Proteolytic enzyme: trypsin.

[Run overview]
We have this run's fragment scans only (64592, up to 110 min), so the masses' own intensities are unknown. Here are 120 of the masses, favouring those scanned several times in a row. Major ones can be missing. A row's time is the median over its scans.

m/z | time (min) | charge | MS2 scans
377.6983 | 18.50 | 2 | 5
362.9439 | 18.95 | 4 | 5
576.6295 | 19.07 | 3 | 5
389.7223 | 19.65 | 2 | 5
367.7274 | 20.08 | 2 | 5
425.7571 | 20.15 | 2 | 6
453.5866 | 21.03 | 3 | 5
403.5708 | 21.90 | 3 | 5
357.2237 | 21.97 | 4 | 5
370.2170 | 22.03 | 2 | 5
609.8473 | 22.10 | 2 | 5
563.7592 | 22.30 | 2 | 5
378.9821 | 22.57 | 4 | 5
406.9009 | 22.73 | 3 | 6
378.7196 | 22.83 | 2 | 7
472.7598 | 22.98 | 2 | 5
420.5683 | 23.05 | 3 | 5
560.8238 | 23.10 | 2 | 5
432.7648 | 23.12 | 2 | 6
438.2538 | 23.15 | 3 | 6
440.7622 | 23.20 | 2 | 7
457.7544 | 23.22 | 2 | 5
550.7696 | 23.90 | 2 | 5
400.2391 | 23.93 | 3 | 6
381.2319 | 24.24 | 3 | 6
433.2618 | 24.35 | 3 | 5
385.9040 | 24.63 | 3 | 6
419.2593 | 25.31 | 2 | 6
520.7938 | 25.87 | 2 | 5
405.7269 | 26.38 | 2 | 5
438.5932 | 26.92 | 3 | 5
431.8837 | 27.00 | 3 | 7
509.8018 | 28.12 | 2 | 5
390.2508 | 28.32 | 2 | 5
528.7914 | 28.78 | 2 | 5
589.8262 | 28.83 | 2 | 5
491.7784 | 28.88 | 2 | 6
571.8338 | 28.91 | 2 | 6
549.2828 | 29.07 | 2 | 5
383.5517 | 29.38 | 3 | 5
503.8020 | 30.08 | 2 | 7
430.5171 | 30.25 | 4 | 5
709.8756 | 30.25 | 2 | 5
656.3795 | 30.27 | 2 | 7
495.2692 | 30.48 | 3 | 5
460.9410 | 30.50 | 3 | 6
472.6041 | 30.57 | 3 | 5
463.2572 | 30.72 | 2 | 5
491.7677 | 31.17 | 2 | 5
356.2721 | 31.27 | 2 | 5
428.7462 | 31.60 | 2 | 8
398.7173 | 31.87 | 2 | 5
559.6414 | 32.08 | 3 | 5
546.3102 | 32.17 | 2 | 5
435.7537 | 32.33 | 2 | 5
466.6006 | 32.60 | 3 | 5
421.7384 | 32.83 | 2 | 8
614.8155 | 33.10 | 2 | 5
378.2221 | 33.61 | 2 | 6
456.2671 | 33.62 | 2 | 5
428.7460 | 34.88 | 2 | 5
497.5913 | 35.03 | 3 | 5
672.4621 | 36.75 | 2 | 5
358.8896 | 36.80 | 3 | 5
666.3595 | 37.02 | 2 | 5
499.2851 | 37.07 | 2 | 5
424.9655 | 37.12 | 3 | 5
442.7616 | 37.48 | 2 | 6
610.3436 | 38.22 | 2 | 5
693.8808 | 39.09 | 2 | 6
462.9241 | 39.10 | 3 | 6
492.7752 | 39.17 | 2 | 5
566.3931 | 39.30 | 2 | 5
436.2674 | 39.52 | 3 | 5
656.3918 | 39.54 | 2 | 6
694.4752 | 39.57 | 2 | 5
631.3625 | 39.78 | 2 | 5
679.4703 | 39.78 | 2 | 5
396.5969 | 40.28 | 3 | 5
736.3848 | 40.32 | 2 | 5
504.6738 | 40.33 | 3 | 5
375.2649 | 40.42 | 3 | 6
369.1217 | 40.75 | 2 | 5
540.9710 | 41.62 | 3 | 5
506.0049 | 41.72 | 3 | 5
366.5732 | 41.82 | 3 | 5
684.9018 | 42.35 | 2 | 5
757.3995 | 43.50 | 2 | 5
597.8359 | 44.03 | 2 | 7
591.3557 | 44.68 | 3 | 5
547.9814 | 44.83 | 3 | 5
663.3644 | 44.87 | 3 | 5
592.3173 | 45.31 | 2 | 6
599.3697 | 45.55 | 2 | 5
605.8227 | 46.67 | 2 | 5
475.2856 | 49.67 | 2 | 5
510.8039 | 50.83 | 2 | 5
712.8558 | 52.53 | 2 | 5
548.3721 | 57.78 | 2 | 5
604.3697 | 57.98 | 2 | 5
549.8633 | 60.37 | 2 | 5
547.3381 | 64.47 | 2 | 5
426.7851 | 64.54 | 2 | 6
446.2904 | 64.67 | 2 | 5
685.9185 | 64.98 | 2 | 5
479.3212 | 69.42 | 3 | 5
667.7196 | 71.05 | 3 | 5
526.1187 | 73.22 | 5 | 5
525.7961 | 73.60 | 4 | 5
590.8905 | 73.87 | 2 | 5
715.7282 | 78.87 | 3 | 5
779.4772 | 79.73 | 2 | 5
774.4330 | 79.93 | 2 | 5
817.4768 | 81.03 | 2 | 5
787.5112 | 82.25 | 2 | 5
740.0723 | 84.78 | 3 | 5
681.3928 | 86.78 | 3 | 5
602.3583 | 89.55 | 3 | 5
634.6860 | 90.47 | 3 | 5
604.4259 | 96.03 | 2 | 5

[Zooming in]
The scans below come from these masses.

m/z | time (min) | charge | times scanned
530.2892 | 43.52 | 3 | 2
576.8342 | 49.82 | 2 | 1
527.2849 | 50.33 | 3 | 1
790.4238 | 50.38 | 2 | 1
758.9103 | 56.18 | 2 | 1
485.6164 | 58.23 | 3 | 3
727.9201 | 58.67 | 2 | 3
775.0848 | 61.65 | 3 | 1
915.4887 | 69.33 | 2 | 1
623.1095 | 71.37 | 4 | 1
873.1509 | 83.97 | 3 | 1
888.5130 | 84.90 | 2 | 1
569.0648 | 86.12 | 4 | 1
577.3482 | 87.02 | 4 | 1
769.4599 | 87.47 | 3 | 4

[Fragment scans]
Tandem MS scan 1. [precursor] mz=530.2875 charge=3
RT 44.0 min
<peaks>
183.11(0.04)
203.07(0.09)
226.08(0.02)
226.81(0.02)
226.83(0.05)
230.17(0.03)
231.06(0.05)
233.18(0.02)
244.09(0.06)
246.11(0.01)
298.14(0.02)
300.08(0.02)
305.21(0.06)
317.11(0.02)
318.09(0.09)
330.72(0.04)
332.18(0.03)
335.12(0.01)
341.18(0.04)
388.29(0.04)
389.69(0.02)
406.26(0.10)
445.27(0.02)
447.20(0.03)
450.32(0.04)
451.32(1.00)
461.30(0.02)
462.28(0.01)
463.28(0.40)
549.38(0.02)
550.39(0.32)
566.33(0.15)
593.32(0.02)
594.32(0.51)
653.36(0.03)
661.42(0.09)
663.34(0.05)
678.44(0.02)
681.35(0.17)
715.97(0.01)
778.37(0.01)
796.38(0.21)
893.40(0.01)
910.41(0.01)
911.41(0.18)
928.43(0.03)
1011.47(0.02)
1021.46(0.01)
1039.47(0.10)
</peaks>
Peak identities: {"451.32": "y1 +K(tmtpro)", "550.39": "y2 +V", "678.44": "y3 +Q", "406.26": "b1 +(tmtpro)-T", "463.28": "b2 +G", "594.32": "b3 +M", "681.35": "b4 +S", "796.38": "b5 +D", "911.41": "b6 +D", "1039.47": "b7 +Q", "661.42": "y3-NH3", "445.27": "b2-H2O", "663.34": "b4-H2O", "778.37": "b5-H2O", "893.40": "b6-H2O", "1021.46": "b7-H2O", "566.33": "a3", "653.36": "a4", "1011.47": "a7", "203.07": "internal SD", "231.06": "internal DD", "244.09": "internal DQ", "300.08": "internal SDD-H2O", "318.09": "internal SDD", "305.21": "tag ion"}
Proposed peptides:
1. (tmtpro)-TGMSDDQVK(tmtpro) (99%)

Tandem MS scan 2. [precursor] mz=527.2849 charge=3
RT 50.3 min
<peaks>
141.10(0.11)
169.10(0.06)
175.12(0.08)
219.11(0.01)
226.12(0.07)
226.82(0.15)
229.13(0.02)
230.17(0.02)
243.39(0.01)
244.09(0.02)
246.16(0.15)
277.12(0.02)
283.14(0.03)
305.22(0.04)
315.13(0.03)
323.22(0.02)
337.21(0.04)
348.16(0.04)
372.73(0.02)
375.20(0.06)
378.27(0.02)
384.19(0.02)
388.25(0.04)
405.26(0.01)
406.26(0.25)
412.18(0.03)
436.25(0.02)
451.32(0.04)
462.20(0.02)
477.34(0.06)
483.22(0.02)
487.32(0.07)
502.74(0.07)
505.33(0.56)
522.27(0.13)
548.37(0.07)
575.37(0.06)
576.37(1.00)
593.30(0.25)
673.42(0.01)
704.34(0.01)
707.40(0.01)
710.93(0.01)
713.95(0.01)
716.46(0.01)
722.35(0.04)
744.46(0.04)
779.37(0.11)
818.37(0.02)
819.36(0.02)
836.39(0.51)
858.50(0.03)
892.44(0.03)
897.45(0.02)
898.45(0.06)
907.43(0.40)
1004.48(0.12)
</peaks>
Peak identities: {"175.12": "y1 +R", "246.16": "y2 +A", "375.20": "y3 +E", "522.27": "y4 +F", "593.30": "y5 +A", "722.35": "y6 +E", "779.37": "y7 +G", "836.39": "y8 +G", "907.43": "y9 +A", "1004.48": "y10 +P", "502.74": "y10++", "406.26": "b1 +(tmtpro)-T", "505.33": "b2 +V", "576.37": "b3 +A", "673.42": "b4 +P", "744.46": "b5 +A", "858.50": "b7 +GG", "229.13": "y2-NH3", "704.34": "y6-H2O", "818.37": "y8-H2O", "819.36": "y8-NH3", "487.32": "b2-H2O", "378.27": "a1", "477.34": "a2", "548.37": "a3", "716.46": "a5", "141.10": "internal AP-CO", "169.10": "internal AP", "219.11": "internal AF", "226.12": "internal PAG", "244.09": "internal GGE", "277.12": "internal FE", "283.14": "internal PAGG", "315.13": "internal AGGE", "348.16": "internal EAF", "412.18": "internal PAGGE", "483.22": "internal PAGGEA", "305.22": "tag ion"}
Proposed peptides:
1. (tmtpro)-TVAPAGGEAFEAR (99%)

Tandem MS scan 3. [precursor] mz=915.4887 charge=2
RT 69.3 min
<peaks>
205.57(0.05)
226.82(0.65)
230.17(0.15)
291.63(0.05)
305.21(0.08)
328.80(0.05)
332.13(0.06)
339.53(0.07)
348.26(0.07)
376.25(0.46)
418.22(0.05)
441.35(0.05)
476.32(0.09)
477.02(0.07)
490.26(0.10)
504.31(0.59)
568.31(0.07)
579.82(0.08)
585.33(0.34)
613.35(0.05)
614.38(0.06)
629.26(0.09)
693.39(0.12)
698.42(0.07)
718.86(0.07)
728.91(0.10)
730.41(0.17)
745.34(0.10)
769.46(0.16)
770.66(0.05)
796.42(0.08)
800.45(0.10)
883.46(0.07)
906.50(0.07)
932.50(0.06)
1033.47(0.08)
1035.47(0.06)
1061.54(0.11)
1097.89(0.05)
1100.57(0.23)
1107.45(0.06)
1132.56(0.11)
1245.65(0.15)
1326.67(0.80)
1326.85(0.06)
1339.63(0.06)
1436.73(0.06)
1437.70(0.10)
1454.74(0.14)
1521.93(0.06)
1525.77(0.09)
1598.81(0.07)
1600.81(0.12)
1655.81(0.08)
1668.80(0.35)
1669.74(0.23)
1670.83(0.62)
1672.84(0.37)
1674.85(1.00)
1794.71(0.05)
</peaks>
Peak identities: {"585.33": "y5", "698.42": "y6 +L", "769.46": "y7 +A", "1100.57": "y9 +W(ox)E", "1326.67": "y11 +PE", "1454.74": "y12 +Q", "376.25": "b1 +(tmtpro)-A", "504.31": "b2 +Q", "730.41": "b4 +PE", "932.50": "b5 +W(ox)", "1061.54": "b6 +E", "1132.56": "b7 +A", "1245.65": "b8 +L", "568.31": "y5-NH3", "1436.73": "y12-H2O", "1437.70": "y12-NH3", "718.86": "y12-H2O++", "348.26": "a1", "476.32": "a2", "906.50": "parent-H2O++", "332.13": "internal EW(ox)", "629.26": "internal PEW(ox)EA", "305.21": "tag ion"}
Proposed peptides:
1. (tmtpro)-AQPEW(ox)EALPAIER (90%)

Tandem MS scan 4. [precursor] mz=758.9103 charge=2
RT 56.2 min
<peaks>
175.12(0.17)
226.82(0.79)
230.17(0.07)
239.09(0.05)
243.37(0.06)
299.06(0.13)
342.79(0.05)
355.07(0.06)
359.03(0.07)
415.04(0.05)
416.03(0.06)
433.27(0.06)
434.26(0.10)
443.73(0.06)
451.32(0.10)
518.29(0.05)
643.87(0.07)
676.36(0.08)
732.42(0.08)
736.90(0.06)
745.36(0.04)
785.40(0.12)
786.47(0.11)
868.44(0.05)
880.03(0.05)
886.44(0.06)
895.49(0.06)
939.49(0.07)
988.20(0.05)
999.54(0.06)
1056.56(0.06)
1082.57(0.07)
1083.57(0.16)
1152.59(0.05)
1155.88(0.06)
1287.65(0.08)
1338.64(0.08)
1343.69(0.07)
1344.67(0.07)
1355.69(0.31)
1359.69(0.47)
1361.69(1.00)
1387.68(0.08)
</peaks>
Peak identities: {"175.12": "y1 +R", "518.29": "y4 +TIE", "732.42": "y6 +TI", "895.49": "y7 +Y", "1083.57": "y9 +ST", "434.26": "b1 +(tmtpro)-E", "785.40": "b4 +STY", "886.44": "b5 +T", "999.54": "b6 +I", "868.44": "b5-H2O", "1082.57": "b7-H2O"}
Proposed peptides:
1. (tmtpro)-ESTYTITIER (99%)

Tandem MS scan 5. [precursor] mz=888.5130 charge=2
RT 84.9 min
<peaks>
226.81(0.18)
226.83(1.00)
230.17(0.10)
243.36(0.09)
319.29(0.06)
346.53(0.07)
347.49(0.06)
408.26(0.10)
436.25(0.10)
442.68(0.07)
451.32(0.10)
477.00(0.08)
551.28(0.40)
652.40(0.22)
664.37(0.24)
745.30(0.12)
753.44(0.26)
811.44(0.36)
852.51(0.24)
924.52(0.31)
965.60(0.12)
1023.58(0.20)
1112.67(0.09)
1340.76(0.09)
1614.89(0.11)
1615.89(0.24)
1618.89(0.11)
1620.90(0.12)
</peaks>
Peak identities: {"451.32": "y1 +K(tmtpro)", "652.40": "y4 +GGS", "753.44": "y5 +T", "852.51": "y6 +V", "965.60": "y7 +I", "1112.67": "y8 +F", "1340.76": "y10 +DL", "436.25": "b1 +(tmtpro)-M", "551.28": "b2 +D", "664.37": "b3 +L", "811.44": "b4 +F", "924.52": "b5 +I", "1023.58": "b6 +V", "408.26": "a1"}
Proposed peptides:
1. (tmtpro)-MDLFIVTGGSK(tmtpro) (99%)

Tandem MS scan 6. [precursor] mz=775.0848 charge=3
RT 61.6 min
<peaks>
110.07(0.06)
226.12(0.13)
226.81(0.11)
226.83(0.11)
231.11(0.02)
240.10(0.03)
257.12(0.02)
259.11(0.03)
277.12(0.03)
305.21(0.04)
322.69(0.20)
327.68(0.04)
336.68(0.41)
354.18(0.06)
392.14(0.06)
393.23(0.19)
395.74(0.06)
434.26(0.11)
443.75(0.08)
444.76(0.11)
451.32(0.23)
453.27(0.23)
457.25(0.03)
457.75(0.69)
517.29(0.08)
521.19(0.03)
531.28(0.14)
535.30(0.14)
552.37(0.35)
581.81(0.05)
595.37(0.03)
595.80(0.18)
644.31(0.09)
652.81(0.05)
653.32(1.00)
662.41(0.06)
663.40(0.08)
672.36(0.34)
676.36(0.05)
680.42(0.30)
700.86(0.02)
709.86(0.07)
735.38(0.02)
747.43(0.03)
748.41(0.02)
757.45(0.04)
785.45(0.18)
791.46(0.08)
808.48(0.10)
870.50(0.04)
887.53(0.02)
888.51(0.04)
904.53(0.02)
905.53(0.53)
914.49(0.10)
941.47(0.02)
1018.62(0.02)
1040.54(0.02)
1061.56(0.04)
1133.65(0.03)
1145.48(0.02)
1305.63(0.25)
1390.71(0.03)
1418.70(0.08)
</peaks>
Peak identities: {"451.32": "y1 +K(tmtpro)", "552.37": "y2 +T", "680.42": "y3 +Q", "808.48": "y4 +Q", "905.53": "y5 +P", "453.27": "y5++", "1018.62": "y6 +L", "1133.65": "y7 +D", "434.26": "b1 +(tmtpro)-E", "535.30": "b2 +T", "672.36": "b3 +H", "336.68": "b3++", "785.45": "b4 +I", "393.23": "b4++", "914.49": "b5 +E", "457.75": "b5++", "1061.56": "b6 +F", "531.28": "b6++", "595.80": "b7++ +E", "1305.63": "b8 +D", "653.32": "b8++", "1418.70": "b9 +L", "709.86": "b9++", "662.41": "y3-H2O", "663.40": "y3-NH3", "791.46": "y4-NH3", "395.74": "y4-H2O++", "887.53": "y5-H2O", "888.51": "y5-NH3", "444.76": "y5-NH3++", "327.68": "b3-H2O++", "644.31": "b8-H2O++", "757.45": "a4", "1390.71": "a9", "226.12": "internal PQ", "257.12": "internal QQ", "259.11": "internal EF-H2O", "277.12": "internal EF", "354.18": "internal PQQ", "392.14": "internal FED", "521.19": "internal EFED", "110.07": "immonium H", "305.21": "tag ion"}
Proposed peptides:
1. (tmtpro)-ETHIEFEDLPQQTK(tmtpro) (99%)

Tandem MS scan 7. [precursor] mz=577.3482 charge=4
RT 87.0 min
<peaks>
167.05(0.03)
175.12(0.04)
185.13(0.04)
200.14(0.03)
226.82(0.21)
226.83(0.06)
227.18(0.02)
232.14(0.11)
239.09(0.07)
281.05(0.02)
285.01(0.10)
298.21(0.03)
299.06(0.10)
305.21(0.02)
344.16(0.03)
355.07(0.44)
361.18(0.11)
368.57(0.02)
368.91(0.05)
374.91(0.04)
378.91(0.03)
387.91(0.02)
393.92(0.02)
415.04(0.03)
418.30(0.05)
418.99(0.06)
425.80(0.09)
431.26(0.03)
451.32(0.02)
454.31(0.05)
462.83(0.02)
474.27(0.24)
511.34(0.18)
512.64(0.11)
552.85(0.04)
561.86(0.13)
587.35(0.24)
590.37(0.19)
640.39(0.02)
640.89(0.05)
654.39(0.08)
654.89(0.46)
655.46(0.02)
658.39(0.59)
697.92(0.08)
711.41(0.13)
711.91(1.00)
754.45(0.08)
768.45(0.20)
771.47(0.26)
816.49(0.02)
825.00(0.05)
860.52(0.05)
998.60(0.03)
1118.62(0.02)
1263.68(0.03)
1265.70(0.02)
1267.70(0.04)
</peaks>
Peak identities: {"175.12": "y1 +R", "232.14": "y2 +G", "361.18": "y3 +E", "474.27": "y4 +L", "587.35": "y5 +L", "658.39": "y6 +A", "771.47": "y7 +L", "998.60": "y9 +NL", "418.30": "b1 +(tmtpro)-L", "425.80": "b2++ +K(tmtpro)", "454.31": "b3++ +G", "511.34": "b4++ +N", "561.86": "b5++ +T", "590.37": "b6++ +G", "654.89": "b7++ +E", "711.91": "b8++ +N", "768.45": "b9++ +L", "825.00": "b10++ +L", "860.52": "b11++ +A", "344.16": "y3-NH3", "1267.70": "y12-H2O", "552.85": "b5-H2O++", "816.49": "b10-NH3++", "185.13": "internal LA", "227.18": "internal LL", "298.21": "internal LLA", "305.21": "tag ion"}
Proposed peptides:
1. (tmtpro)-LK(tmtpro)GNTGENLLALLEGR (99%)

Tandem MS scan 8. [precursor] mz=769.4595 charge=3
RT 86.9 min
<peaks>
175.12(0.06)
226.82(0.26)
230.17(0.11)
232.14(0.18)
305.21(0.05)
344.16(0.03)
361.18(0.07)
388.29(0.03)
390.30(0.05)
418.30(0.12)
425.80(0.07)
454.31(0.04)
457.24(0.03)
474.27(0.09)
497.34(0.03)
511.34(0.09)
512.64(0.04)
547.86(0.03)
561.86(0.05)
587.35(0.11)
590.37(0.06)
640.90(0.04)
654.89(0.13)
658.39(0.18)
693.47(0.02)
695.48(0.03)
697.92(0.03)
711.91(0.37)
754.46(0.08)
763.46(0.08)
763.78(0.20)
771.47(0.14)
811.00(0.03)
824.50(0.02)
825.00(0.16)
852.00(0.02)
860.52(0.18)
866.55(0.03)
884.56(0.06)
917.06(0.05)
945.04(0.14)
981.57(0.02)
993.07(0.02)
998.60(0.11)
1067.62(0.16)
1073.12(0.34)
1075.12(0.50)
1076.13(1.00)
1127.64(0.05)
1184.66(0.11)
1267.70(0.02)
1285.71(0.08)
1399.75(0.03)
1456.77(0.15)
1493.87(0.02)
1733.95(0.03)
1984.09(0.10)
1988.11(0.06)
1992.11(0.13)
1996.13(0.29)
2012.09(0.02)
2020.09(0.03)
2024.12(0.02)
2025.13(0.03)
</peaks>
Same neutral mass as scan 7, in a different charge state and at about the same time. Shared peaks include scan 7's y1, y2, y3, y4, y5, y6, y7 and y9.
Peak identities: {"175.12": "y1 +R", "232.14": "y2 +G", "361.18": "y3 +E", "474.27": "y4 +L", "587.35": "y5 +L", "658.39": "y6 +A", "771.47": "y7 +L", "884.56": "y8 +L", "998.60": "y9 +N", "1127.64": "y10 +E", "1184.66": "y11 +G", "1285.71": "y12 +T", "1399.75": "y13 +N", "1456.77": "y14 +G", "945.04": "y15++ +K(tmtpro)", "418.30": "b1 +(tmtpro)-L", "425.80": "b2++ +K(tmtpro)", "454.31": "b3++ +G", "511.34": "b4++ +N", "561.86": "b5++ +T", "590.37": "b6++ +G", "654.89": "b7++ +E", "711.91": "b8++ +N", "825.00": "b10++ +LL", "860.52": "b11++ +A", "917.06": "b12++ +L", "344.16": "y3-NH3", "457.24": "y4-NH3", "866.55": "y8-H2O", "981.57": "y9-NH3", "1267.70": "y12-H2O", "852.00": "b11-NH3++", "390.30": "a1", "763.46": "parent-H2O+++", "763.78": "parent-NH3+++", "305.21": "tag ion"}
Proposed peptides:
1. (tmtpro)-LK(tmtpro)GNTGENLLALLEGR (99%)

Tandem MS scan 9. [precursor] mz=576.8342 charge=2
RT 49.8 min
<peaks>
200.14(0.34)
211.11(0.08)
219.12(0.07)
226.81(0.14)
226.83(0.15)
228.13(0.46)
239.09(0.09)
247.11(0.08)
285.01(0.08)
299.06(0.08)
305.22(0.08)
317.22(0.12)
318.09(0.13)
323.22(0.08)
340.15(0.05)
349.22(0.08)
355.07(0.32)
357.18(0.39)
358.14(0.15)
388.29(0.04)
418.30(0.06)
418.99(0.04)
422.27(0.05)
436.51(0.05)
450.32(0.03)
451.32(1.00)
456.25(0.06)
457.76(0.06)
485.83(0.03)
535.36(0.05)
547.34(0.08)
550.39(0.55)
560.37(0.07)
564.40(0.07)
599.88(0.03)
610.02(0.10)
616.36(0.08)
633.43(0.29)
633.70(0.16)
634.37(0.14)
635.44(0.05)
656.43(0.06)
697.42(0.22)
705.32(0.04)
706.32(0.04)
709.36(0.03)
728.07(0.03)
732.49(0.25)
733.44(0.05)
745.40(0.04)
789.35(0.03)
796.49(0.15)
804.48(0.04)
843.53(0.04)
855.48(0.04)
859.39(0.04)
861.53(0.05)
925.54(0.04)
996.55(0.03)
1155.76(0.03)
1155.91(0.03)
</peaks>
Peak identities: {"451.32": "y1 +K(tmtpro)", "550.39": "y2 +V", "697.42": "y3 +M(ox)", "796.49": "y4 +V", "925.54": "y5 +E", "228.13": "b2 +NL", "357.18": "b3 +E", "456.25": "b4 +V", "633.43": "y3-CH4SO", "732.49": "y4-CH4SO", "861.53": "y5-CH4SO", "211.11": "b2-NH3", "340.15": "b3-NH3", "200.14": "a2", "219.12": "internal VM(ox)-CO", "247.11": "internal VM(ox)", "305.22": "tag ion"}
Proposed peptides:
1. NLEVM(ox)VK(tmtpro) (99%)

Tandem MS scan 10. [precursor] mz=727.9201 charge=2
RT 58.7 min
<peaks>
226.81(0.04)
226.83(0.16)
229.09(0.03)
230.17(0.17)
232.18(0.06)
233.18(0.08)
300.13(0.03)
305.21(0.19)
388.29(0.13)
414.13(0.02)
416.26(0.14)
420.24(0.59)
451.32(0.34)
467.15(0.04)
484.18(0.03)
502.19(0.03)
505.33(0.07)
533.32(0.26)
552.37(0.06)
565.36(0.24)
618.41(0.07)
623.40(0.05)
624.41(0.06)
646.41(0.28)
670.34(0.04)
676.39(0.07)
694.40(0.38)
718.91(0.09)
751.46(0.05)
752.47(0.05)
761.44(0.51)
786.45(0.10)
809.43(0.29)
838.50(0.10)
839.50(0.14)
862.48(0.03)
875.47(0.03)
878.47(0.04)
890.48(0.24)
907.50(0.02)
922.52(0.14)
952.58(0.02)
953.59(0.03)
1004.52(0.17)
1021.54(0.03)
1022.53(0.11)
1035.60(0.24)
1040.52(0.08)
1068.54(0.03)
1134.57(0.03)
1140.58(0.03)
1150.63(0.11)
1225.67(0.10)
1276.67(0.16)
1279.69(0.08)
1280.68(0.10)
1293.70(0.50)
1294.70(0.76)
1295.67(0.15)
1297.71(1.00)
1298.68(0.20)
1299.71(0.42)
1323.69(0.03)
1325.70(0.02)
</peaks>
Peak identities: {"451.32": "y1 +K(tmtpro)", "565.36": "y2 +N", "694.40": "y3 +E", "809.43": "y4 +D", "922.52": "y5 +L", "1035.60": "y6 +L", "420.24": "b1 +(tmtpro)-D", "533.32": "b2 +L", "646.41": "b3 +L", "761.44": "b4 +D", "890.48": "b5 +E", "1004.52": "b6 +N", "676.39": "y3-H2O", "505.33": "a2", "618.41": "a3", "862.48": "a5", "718.91": "parent-H2O++", "305.21": "tag ion"}
Proposed peptides:
1. (tmtpro)-DLLDENK(tmtpro) (99%)
Probably mixed in: (tmtpro)-SYDIAADIQR [z=2] - y3 416.26, b3 670.34, y7 786.45, b7 1040.52

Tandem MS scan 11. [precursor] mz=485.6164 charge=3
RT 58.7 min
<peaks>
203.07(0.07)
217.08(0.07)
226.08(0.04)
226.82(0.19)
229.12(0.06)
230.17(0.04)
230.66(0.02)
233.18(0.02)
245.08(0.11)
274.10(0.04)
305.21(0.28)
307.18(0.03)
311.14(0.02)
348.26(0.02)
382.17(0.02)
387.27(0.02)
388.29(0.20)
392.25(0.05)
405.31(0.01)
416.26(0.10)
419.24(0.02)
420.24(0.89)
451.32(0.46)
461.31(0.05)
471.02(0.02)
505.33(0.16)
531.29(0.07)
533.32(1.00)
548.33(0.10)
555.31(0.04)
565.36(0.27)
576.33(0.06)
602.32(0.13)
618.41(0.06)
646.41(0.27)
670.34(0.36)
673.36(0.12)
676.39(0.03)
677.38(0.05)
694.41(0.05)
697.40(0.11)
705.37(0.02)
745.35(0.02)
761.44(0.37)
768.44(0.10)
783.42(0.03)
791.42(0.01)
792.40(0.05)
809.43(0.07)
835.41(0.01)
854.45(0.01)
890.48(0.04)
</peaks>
Same neutral mass as scan 10, in a different charge state and at about the same time. Shared peaks include that scan's b2, b3, b4, b5, y1, y2, y3 and y4.
Peak identities: {"451.32": "y1 +K(tmtpro)", "565.36": "y2 +N", "694.41": "y3 +E", "809.43": "y4 +D", "420.24": "b1 +(tmtpro)-D", "533.32": "b2 +L", "646.41": "b3 +L", "761.44": "b4 +D", "890.48": "b5 +E", "548.33": "y2-NH3", "676.39": "y3-H2O", "677.38": "y3-NH3", "791.42": "y4-H2O", "792.40": "y4-NH3", "392.25": "a1", "505.33": "a2", "618.41": "a3", "217.08": "internal DE-CO", "229.12": "internal LD", "245.08": "internal DE", "305.21": "tag ion"}
Proposed peptides:
1. (tmtpro)-DLLDENK(tmtpro) (99%)

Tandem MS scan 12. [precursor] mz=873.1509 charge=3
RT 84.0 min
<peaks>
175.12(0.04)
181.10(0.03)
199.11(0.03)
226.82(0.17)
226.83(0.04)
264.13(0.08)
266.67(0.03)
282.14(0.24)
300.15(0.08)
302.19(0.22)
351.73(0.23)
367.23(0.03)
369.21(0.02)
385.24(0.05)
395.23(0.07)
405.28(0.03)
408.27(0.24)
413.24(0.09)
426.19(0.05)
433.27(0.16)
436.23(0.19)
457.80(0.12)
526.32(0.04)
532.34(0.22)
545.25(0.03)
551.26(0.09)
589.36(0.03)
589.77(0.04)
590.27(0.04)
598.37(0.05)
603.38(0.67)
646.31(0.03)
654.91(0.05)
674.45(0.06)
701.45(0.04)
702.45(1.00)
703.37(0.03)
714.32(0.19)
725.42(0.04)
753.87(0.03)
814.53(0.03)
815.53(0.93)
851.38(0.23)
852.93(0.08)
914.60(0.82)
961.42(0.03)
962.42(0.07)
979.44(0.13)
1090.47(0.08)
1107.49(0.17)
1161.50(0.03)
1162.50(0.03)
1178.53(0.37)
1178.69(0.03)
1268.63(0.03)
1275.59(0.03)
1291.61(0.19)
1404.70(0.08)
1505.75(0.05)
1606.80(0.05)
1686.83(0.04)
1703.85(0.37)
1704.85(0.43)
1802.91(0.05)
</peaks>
Peak identities: {"175.12": "y1 +R", "436.23": "y3 +NF", "551.26": "y4 +D", "714.32": "y5 +Y", "851.38": "y6 +H", "426.19": "y6++", "979.44": "y7 +Q", "1107.49": "y8 +Q", "1178.53": "y9 +A", "589.77": "y9++", "1291.61": "y10 +L", "646.31": "y10++", "1404.70": "y11 +L", "1505.75": "y12 +T", "1606.80": "y13 +T", "1703.85": "y14 +P", "1802.91": "y15 +V", "433.27": "b1 +(tmtpro)-Q", "532.34": "b2 +V", "603.38": "b3 +A", "702.45": "b4 +V", "815.53": "b5 +L", "914.60": "b6 +V", "961.42": "y7-H2O", "962.42": "y7-NH3", "1090.47": "y8-NH3", "545.25": "y8-H2O++", "1161.50": "y9-NH3", "1686.83": "y14-NH3", "405.28": "a1", "674.45": "a4", "181.10": "internal PT-H2O", "199.11": "internal PT", "282.14": "internal PTT-H2O", "300.15": "internal PTT", "413.24": "internal PTTL", "526.32": "internal PTTLL", "590.27": "y9++ isotope", "1162.50": "y9-NH3 isotope", "1704.85": "y14 isotope"}
Proposed peptides:
1. (tmtpro)-QVAVLVPTTLLAQQHYDNFR (99%)

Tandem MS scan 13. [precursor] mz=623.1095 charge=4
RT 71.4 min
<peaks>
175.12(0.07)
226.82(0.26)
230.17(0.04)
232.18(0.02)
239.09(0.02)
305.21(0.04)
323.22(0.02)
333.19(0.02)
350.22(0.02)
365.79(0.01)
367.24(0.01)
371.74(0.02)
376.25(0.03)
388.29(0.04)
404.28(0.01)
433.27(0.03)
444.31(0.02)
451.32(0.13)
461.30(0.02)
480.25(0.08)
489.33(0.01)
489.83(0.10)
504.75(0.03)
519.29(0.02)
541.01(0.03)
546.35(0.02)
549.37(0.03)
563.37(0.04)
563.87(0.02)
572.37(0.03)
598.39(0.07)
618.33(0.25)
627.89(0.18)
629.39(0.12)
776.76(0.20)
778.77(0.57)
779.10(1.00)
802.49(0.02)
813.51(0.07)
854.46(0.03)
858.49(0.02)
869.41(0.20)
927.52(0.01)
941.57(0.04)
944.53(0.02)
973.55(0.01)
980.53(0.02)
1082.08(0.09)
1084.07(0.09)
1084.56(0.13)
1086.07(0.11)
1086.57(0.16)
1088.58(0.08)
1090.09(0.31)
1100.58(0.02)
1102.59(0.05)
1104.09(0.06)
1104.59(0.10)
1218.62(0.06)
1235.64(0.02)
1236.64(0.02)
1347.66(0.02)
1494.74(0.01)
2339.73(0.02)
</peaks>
Peak identities: {"175.12": "y1 +R", "333.19": "y3 +TG", "480.25": "y4 +F", "869.41": "y7 +PYE", "1235.64": "y10 +PIR", "618.33": "y10++", "376.25": "b1 +(tmtpro)-A", "433.27": "b2 +G", "546.35": "b3 +I", "489.83": "b4++ +K(tmtpro)", "627.89": "b6++ +FE", "541.01": "b9+++ +PIR", "504.75": "y8-NH3++", "1218.62": "y10-NH3", "1347.66": "y11-NH3", "1494.74": "y12-NH3", "802.49": "b9-NH3++", "367.24": "internal PIR", "305.21": "tag ion", "1236.64": "y10 isotope"}
Proposed peptides:
1. (tmtpro)-AGIK(tmtpro)FEPIRPYEFTGR (99%)

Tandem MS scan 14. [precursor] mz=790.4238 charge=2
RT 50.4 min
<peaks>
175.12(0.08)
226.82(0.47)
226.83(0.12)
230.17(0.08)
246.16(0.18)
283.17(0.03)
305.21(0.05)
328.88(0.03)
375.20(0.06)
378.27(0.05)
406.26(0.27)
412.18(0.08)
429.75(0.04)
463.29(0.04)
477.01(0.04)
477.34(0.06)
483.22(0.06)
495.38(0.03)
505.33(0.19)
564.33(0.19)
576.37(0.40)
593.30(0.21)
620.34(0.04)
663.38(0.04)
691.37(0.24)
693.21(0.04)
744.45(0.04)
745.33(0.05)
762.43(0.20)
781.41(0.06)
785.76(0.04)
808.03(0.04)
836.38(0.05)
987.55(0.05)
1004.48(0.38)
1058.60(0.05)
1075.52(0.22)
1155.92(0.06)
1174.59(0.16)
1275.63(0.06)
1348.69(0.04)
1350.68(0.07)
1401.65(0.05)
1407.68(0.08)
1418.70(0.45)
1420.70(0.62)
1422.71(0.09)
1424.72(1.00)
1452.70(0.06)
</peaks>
Same neutral mass as scan 2, in a different charge state and at about the same time. Shared peaks include that scan's b2, b3, y1, y2, y3, y5, y8 and y10.
Peak identities: {"175.12": "y1 +R", "246.16": "y2 +A", "375.20": "y3 +E", "593.30": "y5 +AF", "836.38": "y8 +GGE", "1004.48": "y10 +PA", "1075.52": "y11 +A", "1174.59": "y12 +V", "406.26": "b1 +(tmtpro)-T", "505.33": "b2 +V", "576.37": "b3 +A", "987.55": "b8", "378.27": "a1", "477.34": "a2", "781.41": "parent-H2O++", "412.18": "internal PAGGE", "483.22": "internal PAGGEA", "305.21": "tag ion"}
Proposed peptides:
1. (tmtpro)-TVAPAGGEAFEAR (99%)

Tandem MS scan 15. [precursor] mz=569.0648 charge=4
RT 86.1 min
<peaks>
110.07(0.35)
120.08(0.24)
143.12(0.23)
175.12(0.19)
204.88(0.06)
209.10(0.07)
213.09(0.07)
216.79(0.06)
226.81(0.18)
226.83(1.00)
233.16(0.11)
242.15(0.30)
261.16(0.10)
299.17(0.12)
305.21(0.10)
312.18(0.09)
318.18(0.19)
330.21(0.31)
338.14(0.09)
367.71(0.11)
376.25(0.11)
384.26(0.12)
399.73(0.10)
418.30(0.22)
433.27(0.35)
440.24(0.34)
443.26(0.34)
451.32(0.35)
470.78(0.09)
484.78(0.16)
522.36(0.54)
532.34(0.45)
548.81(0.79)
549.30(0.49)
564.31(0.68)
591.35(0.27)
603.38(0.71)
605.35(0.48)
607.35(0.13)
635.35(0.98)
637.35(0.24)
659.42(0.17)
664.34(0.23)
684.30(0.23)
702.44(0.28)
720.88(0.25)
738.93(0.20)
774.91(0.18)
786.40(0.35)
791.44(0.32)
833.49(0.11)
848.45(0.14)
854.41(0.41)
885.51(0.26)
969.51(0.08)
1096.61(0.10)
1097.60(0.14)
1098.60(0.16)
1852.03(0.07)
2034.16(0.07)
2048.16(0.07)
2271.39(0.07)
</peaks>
Peak identities: no ion series assigned
Proposed peptides: none found

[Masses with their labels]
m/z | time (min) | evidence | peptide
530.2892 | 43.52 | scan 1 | (tmtpro)-TGMSDDQVK(tmtpro)
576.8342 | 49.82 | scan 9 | NLEVM(ox)VK(tmtpro)
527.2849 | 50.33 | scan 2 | (tmtpro)-TVAPAGGEAFEAR
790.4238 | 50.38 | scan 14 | (tmtpro)-TVAPAGGEAFEAR
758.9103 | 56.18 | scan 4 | (tmtpro)-ESTYTITIER
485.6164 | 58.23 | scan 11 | (tmtpro)-DLLDENK(tmtpro)
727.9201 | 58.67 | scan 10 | (tmtpro)-DLLDENK(tmtpro)
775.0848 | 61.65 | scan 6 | (tmtpro)-ETHIEFEDLPQQTK(tmtpro)
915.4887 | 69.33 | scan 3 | (tmtpro)-AQPEW(ox)EALPAIER
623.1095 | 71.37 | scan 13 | (tmtpro)-AGIK(tmtpro)FEPIRPYEFTGR
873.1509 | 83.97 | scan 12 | (tmtpro)-QVAVLVPTTLLAQQHYDNFR
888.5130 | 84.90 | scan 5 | (tmtpro)-MDLFIVTGGSK(tmtpro)
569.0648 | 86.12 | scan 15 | unlabelled
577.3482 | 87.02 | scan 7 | (tmtpro)-LK(tmtpro)GNTGENLLALLEGR
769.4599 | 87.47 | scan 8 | (tmtpro)-LK(tmtpro)GNTGENLLALLEGR